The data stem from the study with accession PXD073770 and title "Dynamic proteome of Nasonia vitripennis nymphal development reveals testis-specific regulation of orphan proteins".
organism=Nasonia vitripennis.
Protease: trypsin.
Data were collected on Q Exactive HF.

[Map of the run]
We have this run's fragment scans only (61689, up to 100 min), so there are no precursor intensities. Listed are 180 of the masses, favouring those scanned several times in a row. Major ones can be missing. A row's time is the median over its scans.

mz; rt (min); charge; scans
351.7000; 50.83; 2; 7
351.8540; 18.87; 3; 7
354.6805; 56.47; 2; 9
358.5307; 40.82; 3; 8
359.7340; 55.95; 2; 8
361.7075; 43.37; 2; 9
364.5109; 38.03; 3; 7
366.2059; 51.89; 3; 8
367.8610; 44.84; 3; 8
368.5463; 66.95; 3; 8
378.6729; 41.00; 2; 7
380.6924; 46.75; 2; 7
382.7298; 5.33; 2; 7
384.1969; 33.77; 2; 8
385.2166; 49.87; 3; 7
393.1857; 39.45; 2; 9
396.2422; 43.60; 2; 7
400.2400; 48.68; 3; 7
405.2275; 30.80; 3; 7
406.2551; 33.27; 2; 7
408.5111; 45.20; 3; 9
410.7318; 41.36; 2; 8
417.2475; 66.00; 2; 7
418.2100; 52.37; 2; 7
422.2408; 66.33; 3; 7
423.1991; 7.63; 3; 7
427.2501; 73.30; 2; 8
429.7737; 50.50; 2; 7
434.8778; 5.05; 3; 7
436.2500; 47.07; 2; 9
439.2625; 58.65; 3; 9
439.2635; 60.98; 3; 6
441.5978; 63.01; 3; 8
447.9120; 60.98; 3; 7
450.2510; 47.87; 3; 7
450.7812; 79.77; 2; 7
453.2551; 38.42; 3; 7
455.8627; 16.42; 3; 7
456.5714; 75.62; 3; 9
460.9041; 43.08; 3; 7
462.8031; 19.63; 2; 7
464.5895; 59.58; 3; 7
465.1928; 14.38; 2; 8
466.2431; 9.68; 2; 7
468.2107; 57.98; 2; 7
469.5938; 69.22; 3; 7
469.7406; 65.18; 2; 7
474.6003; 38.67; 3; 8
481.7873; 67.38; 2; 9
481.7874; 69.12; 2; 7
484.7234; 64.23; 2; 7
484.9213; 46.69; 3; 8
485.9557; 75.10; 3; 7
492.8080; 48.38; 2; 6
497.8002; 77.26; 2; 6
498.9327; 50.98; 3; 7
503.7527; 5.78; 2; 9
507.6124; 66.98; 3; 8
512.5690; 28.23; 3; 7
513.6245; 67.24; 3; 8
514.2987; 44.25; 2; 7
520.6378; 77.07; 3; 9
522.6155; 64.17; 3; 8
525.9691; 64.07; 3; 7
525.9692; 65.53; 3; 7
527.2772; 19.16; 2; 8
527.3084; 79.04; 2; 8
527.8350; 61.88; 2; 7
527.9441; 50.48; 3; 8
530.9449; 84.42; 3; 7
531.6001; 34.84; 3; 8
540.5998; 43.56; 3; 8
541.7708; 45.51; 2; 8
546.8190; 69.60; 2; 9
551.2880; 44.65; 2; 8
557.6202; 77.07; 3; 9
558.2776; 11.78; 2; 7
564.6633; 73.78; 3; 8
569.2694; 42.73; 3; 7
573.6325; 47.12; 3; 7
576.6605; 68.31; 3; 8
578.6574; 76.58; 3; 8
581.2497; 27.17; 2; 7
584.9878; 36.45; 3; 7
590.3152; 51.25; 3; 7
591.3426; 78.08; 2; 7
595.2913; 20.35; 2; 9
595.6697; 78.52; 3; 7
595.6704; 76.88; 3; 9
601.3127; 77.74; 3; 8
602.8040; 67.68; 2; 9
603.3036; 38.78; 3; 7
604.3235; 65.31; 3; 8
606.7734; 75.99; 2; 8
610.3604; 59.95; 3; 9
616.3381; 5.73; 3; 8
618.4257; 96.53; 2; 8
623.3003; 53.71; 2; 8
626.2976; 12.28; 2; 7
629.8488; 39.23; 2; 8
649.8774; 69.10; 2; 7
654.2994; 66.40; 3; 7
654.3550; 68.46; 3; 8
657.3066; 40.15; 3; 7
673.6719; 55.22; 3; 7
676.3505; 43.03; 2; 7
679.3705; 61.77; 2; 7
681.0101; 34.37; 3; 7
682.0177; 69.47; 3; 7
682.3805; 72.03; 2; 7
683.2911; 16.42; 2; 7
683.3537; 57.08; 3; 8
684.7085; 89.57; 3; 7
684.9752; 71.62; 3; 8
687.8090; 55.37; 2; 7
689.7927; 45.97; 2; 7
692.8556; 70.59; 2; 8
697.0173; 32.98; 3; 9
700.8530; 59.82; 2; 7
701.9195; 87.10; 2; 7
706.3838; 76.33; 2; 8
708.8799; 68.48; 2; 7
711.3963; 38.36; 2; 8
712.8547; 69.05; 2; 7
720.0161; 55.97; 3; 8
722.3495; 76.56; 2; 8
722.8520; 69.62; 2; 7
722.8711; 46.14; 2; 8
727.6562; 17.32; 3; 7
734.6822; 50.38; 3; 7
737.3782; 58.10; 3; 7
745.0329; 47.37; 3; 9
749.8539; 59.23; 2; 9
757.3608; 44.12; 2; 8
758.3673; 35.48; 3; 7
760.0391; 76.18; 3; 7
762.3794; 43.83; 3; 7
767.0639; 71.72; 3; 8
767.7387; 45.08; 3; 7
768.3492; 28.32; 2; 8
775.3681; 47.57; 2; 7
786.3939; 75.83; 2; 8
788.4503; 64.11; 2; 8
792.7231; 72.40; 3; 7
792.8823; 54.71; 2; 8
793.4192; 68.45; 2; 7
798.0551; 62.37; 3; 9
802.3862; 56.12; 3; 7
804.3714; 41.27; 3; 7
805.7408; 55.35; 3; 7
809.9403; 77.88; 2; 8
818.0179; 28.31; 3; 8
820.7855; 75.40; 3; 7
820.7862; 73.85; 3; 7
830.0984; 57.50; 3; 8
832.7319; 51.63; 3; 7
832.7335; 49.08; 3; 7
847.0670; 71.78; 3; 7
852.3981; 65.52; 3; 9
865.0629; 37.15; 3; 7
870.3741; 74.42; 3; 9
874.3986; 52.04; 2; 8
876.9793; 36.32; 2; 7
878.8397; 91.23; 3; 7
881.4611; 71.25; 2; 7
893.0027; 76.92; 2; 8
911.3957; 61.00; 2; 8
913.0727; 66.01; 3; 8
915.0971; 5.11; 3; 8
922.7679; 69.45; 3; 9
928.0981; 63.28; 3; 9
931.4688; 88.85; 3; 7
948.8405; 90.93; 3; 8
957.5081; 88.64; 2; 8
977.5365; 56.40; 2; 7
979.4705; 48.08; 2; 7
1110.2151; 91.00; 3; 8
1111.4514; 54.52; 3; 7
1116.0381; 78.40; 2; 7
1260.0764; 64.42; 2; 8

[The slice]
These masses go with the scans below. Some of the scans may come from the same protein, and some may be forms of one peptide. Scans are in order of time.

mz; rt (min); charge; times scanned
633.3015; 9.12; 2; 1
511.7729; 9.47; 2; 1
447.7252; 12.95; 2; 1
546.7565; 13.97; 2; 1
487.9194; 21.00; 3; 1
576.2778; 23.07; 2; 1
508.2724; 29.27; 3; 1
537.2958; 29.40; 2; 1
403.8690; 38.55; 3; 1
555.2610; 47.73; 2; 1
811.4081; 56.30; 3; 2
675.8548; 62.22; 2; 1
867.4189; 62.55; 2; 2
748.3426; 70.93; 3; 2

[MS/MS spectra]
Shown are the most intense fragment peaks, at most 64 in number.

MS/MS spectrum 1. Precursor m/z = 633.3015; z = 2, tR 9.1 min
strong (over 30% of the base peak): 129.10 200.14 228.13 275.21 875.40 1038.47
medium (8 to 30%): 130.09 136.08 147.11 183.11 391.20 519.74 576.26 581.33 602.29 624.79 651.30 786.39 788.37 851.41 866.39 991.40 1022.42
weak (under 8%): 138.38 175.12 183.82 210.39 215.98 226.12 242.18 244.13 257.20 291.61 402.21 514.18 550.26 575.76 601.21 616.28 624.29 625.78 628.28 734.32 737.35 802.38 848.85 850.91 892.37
Likeliest peptide: NLYSHTC[Carbamidomethyl]DKK
Estimated probability: 0.99
From: Uncharacterized protein (A0A7M7IUA6)
Interpreted peaks: y1-H2O at 129.10, y1-NH3 at 130.09, immonium Y at 136.08, y1 at 147.11, a2 at 200.14, b2 at 228.13, internal-DK at 244.13, y2-H2O at 257.20, y2 at 275.21, b3 at 391.20, y8++ at 519.74, y4 at 550.26, parent-H2O++ at 624.29, parent-NH3++ at 624.79, y5 at 651.30, y6 at 788.37, y7 at 875.40, b8 at 991.40, y8 at 1038.47

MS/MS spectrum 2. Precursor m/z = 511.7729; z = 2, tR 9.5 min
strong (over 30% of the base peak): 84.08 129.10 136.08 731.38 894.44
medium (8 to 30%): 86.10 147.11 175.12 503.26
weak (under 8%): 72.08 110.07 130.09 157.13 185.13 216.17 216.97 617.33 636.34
Likeliest peptide: KYNSINQR
Estimated probability: 0.99
From: Uncharacterized protein (A0A7M7IUA6)
Interpreted peaks: immonium K-NH3 at 84.08, immonium L/I at 86.10, immonium Y at 136.08, y1 at 175.12, parent-NH3++ at 503.26, y5 at 617.33, y6 at 731.38, y7 at 894.44

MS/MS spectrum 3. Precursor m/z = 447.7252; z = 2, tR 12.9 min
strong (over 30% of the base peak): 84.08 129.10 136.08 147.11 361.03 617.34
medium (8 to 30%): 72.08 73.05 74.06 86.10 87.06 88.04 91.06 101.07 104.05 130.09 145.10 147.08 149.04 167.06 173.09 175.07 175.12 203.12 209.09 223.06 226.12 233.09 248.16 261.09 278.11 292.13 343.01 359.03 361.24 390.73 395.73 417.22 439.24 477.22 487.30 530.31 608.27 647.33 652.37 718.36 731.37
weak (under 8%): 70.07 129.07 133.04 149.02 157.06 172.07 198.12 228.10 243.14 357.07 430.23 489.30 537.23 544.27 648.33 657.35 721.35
Against scan 2, this peptide measures about 128.10 Da lighter. Recurring here: that scan's y1, y5 and y6.
Likeliest peptide: YNSINQR
Estimated probability: 0.99
From: Uncharacterized protein (A0A7M7IUA6)
Interpreted peaks: immonium L/I at 86.10, immonium N at 87.06, immonium Q at 101.07, immonium Y at 136.08, y1 at 175.12, b2-NH3 at 261.09, b2 at 278.11, y3 at 417.22, y4 at 530.31, y5 at 617.34, y6 at 731.37

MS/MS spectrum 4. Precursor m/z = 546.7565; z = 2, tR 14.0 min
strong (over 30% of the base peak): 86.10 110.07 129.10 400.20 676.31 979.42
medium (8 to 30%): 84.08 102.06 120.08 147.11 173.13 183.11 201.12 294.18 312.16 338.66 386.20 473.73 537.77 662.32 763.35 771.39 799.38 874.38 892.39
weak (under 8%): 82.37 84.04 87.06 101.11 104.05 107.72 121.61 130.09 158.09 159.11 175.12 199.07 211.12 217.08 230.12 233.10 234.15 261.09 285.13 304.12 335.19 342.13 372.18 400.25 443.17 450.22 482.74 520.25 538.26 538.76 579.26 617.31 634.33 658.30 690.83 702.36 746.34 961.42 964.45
Likeliest peptide: ISESPEDTSK
Estimated probability: 0.99
From: Arp2/3 complex 34 kDa subunit (A0A7M6UVK4)
Interpreted peaks: immonium E-H2O at 84.04, immonium K-NH3 at 84.08, immonium L/I at 86.10, immonium K at 101.11, immonium E at 102.06, y1-H2O at 129.10, y1-NH3 at 130.09, y1 at 147.11, a2 at 173.13, b2-H2O at 183.11, internal-SE-H2O at 199.07, b2 at 201.12, internal-SE at 217.08, y2 at 234.15, internal-SES at 304.12, b3-H2O at 312.16, y3 at 335.19, y6++ at 338.66, internal-PED at 342.13, internal-ESPE at 443.17, y4 at 450.22, y5 at 579.26, y6-H2O at 658.30, y6 at 676.31, y7 at 763.35, y8-H2O at 874.38, y8 at 892.39, y9-H2O at 961.42, y9 at 979.42

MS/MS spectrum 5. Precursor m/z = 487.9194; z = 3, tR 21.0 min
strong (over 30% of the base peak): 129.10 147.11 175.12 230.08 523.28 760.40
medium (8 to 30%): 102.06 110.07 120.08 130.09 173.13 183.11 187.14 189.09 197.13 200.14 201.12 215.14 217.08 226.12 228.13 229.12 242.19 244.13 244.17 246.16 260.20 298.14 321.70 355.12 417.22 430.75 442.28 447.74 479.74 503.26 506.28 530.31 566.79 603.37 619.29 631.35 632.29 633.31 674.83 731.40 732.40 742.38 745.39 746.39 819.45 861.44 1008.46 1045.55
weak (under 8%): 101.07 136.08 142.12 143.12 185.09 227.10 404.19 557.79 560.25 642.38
Relative to scan 4, the neutral mass is about 369.24 Da heavier. Recurring here: that scan's b2 and y1. Moved by the same mass, divided by the ion's charge: scan 4's y4 to 819.45 (y7 here), y6 to 1045.55 (y9 here), y6++ to 523.28 (y9++ here).
Likeliest peptide: ISESPEDTSKLQK
Estimated probability: 0.98
From: Arp2/3 complex 34 kDa subunit (A0A7M6UVK4)
Interpreted peaks: immonium Q at 101.07, immonium E at 102.06, y1-H2O at 129.10, y1-NH3 at 130.09, y1 at 147.11, a2 at 173.13, b2-H2O at 183.11, b2 at 201.12, y9++ at 523.28, y10-H2O++ at 557.79, y10++ at 566.79, y12++ at 674.83, y7 at 819.45, y9 at 1045.55

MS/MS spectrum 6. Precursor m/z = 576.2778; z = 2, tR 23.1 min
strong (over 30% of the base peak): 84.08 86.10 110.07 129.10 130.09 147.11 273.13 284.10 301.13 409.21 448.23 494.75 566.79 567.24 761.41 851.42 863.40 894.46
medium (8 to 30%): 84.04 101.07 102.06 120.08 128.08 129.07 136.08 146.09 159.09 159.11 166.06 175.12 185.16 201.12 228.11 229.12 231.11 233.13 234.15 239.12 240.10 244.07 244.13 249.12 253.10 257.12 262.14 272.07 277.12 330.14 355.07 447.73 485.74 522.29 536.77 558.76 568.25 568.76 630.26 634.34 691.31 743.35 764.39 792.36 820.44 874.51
Likeliest peptide: YHSNQIFDK
Estimated probability: 0.99
From: Uncharacterized protein (A0A7M7IUA6)
Interpreted peaks: immonium Q-NH3 at 84.04, immonium K-NH3 at 84.08, immonium L/I at 86.10, immonium Q at 101.07, immonium H at 110.07, immonium F at 120.08, y1-H2O at 129.10, y1-NH3 at 130.09, immonium Y at 136.08, y1 at 147.11, y2-H2O at 244.13, y2 at 262.14, a2 at 273.13, b2 at 301.13, internal-SNQ at 330.14, y3 at 409.21, y8-H2O++ at 485.74, y8++ at 494.75, y4 at 522.29, b5 at 630.26, b6 at 743.35, y6 at 764.39, y7 at 851.42

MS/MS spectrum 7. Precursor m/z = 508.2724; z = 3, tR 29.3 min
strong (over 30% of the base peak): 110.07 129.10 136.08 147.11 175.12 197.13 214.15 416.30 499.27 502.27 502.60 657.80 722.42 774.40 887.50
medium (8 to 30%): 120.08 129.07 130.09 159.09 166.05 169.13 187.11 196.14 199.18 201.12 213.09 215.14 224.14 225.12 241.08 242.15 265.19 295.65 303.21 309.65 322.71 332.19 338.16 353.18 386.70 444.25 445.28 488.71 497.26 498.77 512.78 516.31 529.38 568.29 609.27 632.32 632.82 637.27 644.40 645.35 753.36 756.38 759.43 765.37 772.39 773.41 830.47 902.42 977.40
Likeliest peptide: QLQEHGADDLLKR
Estimated probability: 0.99
From: Arp2/3 complex 34 kDa subunit (A0A7M6UVK4)
Interpreted peaks: immonium H at 110.07, internal-GA at 129.07, y1 at 175.12, a2 at 214.15, b2-H2O at 224.14, b2-NH3 at 225.12, b2 at 242.15, y4++ at 265.19, y2 at 303.21, b5-H2O++ at 309.65, y5++ at 322.71, b6-H2O++ at 338.16, b3-NH3 at 353.18, y3 at 416.30, y8++ at 444.25, b9-H2O++ at 488.71, parent-H2O+++ at 502.27, parent-NH3+++ at 502.60, y9++ at 512.78, y4 at 529.38, y10-H2O++ at 568.29, y11-H2O++ at 632.32, y11-NH3++ at 632.82, y5 at 644.40, y6 at 759.43, y7 at 830.47, y8 at 887.50, b9-NH3 at 977.40

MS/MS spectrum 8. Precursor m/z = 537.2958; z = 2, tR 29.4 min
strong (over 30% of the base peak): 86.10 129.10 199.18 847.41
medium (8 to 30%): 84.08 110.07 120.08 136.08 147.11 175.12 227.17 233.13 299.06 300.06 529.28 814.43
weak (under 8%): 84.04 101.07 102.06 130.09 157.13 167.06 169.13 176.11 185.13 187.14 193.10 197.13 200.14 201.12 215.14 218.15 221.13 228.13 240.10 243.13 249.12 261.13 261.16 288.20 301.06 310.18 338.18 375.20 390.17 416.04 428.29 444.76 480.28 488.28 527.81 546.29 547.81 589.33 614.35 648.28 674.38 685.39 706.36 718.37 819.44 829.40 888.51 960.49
Likeliest peptide: IIEETLNNK
Estimated probability: 0.99
From: Arp2/3 complex 34 kDa subunit (A0A7M6UVK4)
Interpreted peaks: immonium E-H2O at 84.04, immonium K-NH3 at 84.08, immonium L/I at 86.10, immonium E at 102.06, y1-H2O at 129.10, y1-NH3 at 130.09, y1 at 147.11, internal-TL-CO at 187.14, internal-TL-H2O at 197.13, a2 at 199.18, internal-LN-CO at 200.14, internal-TL at 215.14, b2 at 227.17, internal-LN at 228.13, y2 at 261.16, y3 at 375.20, y4 at 488.28, y5 at 589.33, y6 at 718.37, y7-H2O at 829.40, y7 at 847.41, y8 at 960.49
Looks chimeric with: M[Oxidation]LEAGEPIAK/2 at m/z 537.78, with y2 at 218.15, b2 at 261.13, b3 at 390.17, y4 at 428.29, y6 at 614.35, y7 at 685.39, y8 at 814.43

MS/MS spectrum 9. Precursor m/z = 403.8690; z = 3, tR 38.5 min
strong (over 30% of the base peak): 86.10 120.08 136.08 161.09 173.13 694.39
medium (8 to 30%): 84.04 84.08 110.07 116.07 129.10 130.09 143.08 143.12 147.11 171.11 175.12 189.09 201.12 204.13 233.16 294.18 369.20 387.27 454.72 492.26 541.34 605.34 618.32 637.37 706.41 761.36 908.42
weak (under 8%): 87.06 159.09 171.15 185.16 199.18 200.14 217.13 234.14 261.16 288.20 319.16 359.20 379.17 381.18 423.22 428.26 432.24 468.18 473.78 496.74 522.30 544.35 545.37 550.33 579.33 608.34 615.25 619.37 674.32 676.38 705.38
Likeliest peptide: TSIFSNHEFK
Estimated probability: 0.99
From: Uncharacterized protein (A0A7M7IUA6)
Interpreted peaks: immonium E-H2O at 84.04, immonium K-NH3 at 84.08, immonium L/I at 86.10, immonium N at 87.06, immonium H at 110.07, immonium F at 120.08, y1-H2O at 129.10, y1-NH3 at 130.09, y1 at 147.11, a2 at 161.09, b2 at 189.09, y2 at 294.18, y6++ at 381.18, y3 at 423.22, y7++ at 454.72, internal-SNHE at 468.18, y5 at 674.32, y6 at 761.36, y7 at 908.42

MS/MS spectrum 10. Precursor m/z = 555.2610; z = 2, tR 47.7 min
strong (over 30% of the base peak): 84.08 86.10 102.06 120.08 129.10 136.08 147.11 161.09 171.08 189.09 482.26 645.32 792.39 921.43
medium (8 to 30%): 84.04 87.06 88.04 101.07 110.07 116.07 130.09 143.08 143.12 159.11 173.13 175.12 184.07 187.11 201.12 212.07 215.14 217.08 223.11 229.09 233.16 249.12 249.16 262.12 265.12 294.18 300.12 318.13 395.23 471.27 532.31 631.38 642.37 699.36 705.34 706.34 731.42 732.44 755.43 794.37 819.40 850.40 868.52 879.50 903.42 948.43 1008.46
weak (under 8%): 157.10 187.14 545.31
Likeliest peptide: TSEFYSTFK
Estimated probability: 0.99
From: Uncharacterized protein (A0A7M7IUA6)
Interpreted peaks: immonium E-H2O at 84.04, immonium K-NH3 at 84.08, immonium E at 102.06, immonium F at 120.08, y1-H2O at 129.10, y1-NH3 at 130.09, immonium Y at 136.08, y1 at 147.11, a2 at 161.09, b2-H2O at 171.08, b2 at 189.09, internal-SE at 217.08, internal-TF at 249.12, y2 at 294.18, b3-H2O at 300.12, b3 at 318.13, y3 at 395.23, y4 at 482.26, y5 at 645.32, y6 at 792.39, y7-H2O at 903.42, y7 at 921.43, y8 at 1008.46

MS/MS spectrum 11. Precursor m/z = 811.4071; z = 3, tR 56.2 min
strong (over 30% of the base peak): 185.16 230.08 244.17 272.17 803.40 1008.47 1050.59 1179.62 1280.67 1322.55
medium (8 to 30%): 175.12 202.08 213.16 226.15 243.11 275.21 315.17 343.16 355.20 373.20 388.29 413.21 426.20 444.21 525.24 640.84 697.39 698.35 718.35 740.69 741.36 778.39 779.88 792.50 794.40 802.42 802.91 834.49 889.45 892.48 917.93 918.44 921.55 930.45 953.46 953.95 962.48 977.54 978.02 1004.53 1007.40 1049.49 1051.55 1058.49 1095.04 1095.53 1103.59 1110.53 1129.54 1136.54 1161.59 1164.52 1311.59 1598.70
Likeliest peptide: VLSNLAHVSTVFDC[Carbamidomethyl]SDKSVEPK
Estimated probability: 0.99
From: Uncharacterized protein (A0A7M7IUA6)
Interpreted peaks: a2 at 185.16, b2 at 213.16, y2-H2O at 226.15, y2 at 244.17, internal-LSN at 315.17, y3-H2O at 355.20, y3 at 373.20, y9++ at 525.24, y20+++ at 740.69, y7 at 802.42, b8 at 834.49, y8 at 889.45, y16++ at 917.93, y16++ iso1 at 918.44, y17++ at 953.46, y9 at 1049.49, y19-NH3++ at 1058.49, b20++ at 1095.04, y20++ at 1110.53, y10 at 1164.52, y11 at 1311.59

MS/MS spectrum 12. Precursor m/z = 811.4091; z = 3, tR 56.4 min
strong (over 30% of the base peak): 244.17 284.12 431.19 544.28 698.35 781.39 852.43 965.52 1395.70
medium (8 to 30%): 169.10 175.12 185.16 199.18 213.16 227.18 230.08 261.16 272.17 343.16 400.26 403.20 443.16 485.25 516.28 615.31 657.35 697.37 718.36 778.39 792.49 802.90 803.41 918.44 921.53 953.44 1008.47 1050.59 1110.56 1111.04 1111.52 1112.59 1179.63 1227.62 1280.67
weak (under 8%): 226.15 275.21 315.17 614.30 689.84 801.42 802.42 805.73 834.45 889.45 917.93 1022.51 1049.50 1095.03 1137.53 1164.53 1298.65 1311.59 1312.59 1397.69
The same precursor as scan 11 and at about the same time. Recurring here: scan 11's y2, y7, y8, y9, y10, y11, y16++ and y17++.
Likeliest peptide: VLSNLAHVSTVFDC[Carbamidomethyl]SDKSVEPK
Estimated probability: 0.90
From: Uncharacterized protein (A0A7M7IUA6)
Interpreted peaks: a2 at 185.16, b2 at 213.16, y2-H2O at 226.15, y2 at 244.17, y21+++ at 778.39, y7 at 802.42, parent-NH3+++ at 805.73, y8 at 889.45, y16++ at 917.93, y16++ iso1 at 918.44, b9 at 921.53, y17++ at 953.44, y9 at 1049.50, b20++ at 1095.03, y10 at 1164.53, y11 at 1311.59, y11 iso1 at 1312.59
Looks chimeric with: LIPADFIAPAQSHNK/2 at m/z 811.44, with b2 at 227.18, y2 at 261.16, y4 at 485.25, y7 at 781.39, y8 at 852.43, y9 at 965.52, y10 at 1112.59, y11 at 1227.62, y12 at 1298.65, y13 at 1395.70

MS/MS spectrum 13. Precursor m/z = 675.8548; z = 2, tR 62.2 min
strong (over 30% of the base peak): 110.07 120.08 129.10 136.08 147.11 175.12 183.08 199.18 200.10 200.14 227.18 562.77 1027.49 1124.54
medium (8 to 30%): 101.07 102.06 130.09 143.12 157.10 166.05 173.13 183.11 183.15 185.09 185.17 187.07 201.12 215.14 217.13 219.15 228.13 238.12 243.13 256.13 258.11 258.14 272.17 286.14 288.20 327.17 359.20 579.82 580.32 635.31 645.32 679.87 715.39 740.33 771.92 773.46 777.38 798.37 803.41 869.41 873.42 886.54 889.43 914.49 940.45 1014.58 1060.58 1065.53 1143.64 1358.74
Likeliest peptide: IIPSAAYFESPR
Estimated probability: 0.99
From: L-type lectin-like domain-containing protein (100119012, A0A7M7HAT4)
Interpreted peaks: immonium E at 102.06, immonium F at 120.08, immonium Y at 136.08, y1 at 175.12, a2 at 199.18, b2 at 227.18, internal-PSA-H2O at 238.12, internal-PSA at 256.13, y2 at 272.17, y3 at 359.20, y10++ at 562.77, y5 at 635.31, y6 at 798.37, y7 at 869.41, y8 at 940.45, y9 at 1027.49, y10 at 1124.54

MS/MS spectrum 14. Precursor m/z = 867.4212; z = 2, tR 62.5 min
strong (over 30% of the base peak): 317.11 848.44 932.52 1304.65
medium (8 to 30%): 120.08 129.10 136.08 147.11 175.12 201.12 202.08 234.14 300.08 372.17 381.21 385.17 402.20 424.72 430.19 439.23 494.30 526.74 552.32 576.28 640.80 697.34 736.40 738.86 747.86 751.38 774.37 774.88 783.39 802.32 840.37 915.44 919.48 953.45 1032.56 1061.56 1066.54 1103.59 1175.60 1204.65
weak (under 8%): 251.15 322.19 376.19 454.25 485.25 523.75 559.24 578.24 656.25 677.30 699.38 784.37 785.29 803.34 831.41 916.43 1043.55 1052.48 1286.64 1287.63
Likeliest peptide: SNDIENEPVNQIFSK
Estimated probability: 0.99
From: Uncharacterized protein (A0A7M7IUA6)
Interpreted peaks: immonium F at 120.08, y1-H2O at 129.10, y1 at 147.11, b2 at 202.08, y2 at 234.14, b3-NH3 at 300.08, b3 at 317.11, y3 at 381.21, a4 at 402.20, b4 at 430.19, internal-PVNQ at 439.23, y4 at 494.30, internal-PVNQI at 552.32, b5 at 559.24, b6-NH3 at 656.25, y6 at 736.40, b7-NH3 at 785.29, b7 at 802.32, y8 at 932.52, y9-H2O at 1043.55, y9 at 1061.56, y10 at 1175.60, y11-H2O at 1286.64, y11-NH3 at 1287.63, y11 at 1304.65
Looks chimeric with: YSNSDVIIYVGC[Carbamidomethyl]GER/2 at m/z 866.40, with y1 at 175.12, y5 at 578.24, y6 at 677.30, y7 at 840.37, y8 at 953.45

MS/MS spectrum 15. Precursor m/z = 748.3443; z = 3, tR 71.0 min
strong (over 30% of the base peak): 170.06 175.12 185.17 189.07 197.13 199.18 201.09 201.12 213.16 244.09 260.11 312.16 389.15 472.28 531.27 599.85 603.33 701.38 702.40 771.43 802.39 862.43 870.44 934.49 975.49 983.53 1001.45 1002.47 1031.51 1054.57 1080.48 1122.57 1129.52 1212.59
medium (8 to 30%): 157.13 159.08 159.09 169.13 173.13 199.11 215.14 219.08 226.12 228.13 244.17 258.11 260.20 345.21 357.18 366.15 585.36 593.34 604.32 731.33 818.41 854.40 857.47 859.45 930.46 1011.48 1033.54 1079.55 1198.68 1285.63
Likeliest peptide: no reliable match

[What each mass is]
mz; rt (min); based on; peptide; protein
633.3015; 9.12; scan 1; NLYSHTC[Carbamidomethyl]DKK; Uncharacterized protein (A0A7M7IUA6)
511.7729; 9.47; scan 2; KYNSINQR; Uncharacterized protein (A0A7M7IUA6)
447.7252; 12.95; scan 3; YNSINQR; Uncharacterized protein (A0A7M7IUA6)
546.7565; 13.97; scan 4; ISESPEDTSK; Arp2/3 complex 34 kDa subunit (A0A7M6UVK4)
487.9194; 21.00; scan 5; ISESPEDTSKLQK; Arp2/3 complex 34 kDa subunit (A0A7M6UVK4)
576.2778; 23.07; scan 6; YHSNQIFDK; Uncharacterized protein (A0A7M7IUA6)
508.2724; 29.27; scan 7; QLQEHGADDLLKR; Arp2/3 complex 34 kDa subunit (A0A7M6UVK4)
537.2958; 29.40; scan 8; IIEETLNNK; Arp2/3 complex 34 kDa subunit (A0A7M6UVK4)
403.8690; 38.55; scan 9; TSIFSNHEFK; Uncharacterized protein (A0A7M7IUA6)
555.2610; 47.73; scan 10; TSEFYSTFK; Uncharacterized protein (A0A7M7IUA6)
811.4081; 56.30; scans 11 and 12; VLSNLAHVSTVFDC[Carbamidomethyl]SDKSVEPK; Uncharacterized protein (A0A7M7IUA6)
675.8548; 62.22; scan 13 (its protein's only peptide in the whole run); IIPSAAYFESPR; L-type lectin-like domain-containing protein (A0A7M7HAT4) (rests on one peptide)
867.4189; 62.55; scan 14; SNDIENEPVNQIFSK; Uncharacterized protein (A0A7M7IUA6)
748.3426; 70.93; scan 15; not assigned; -

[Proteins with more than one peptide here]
- Scans 1, 2, 3, 6, 9, 10, 11, 12 and 14: 8 peptides of Uncharacterized protein (A0A7M7IUA6). These scans cover residues 66-75, 78-87, 90-98, 159-173, 382-389, 434-442 and 749-770 of its 778 residues.
- Scans 4, 5, 7 and 8: 4 peptides of Arp2/3 complex 34 kDa subunit (A0A7M6UVK4). These scans cover residues 10-18, 66-78 and 135-147 of its 308 residues.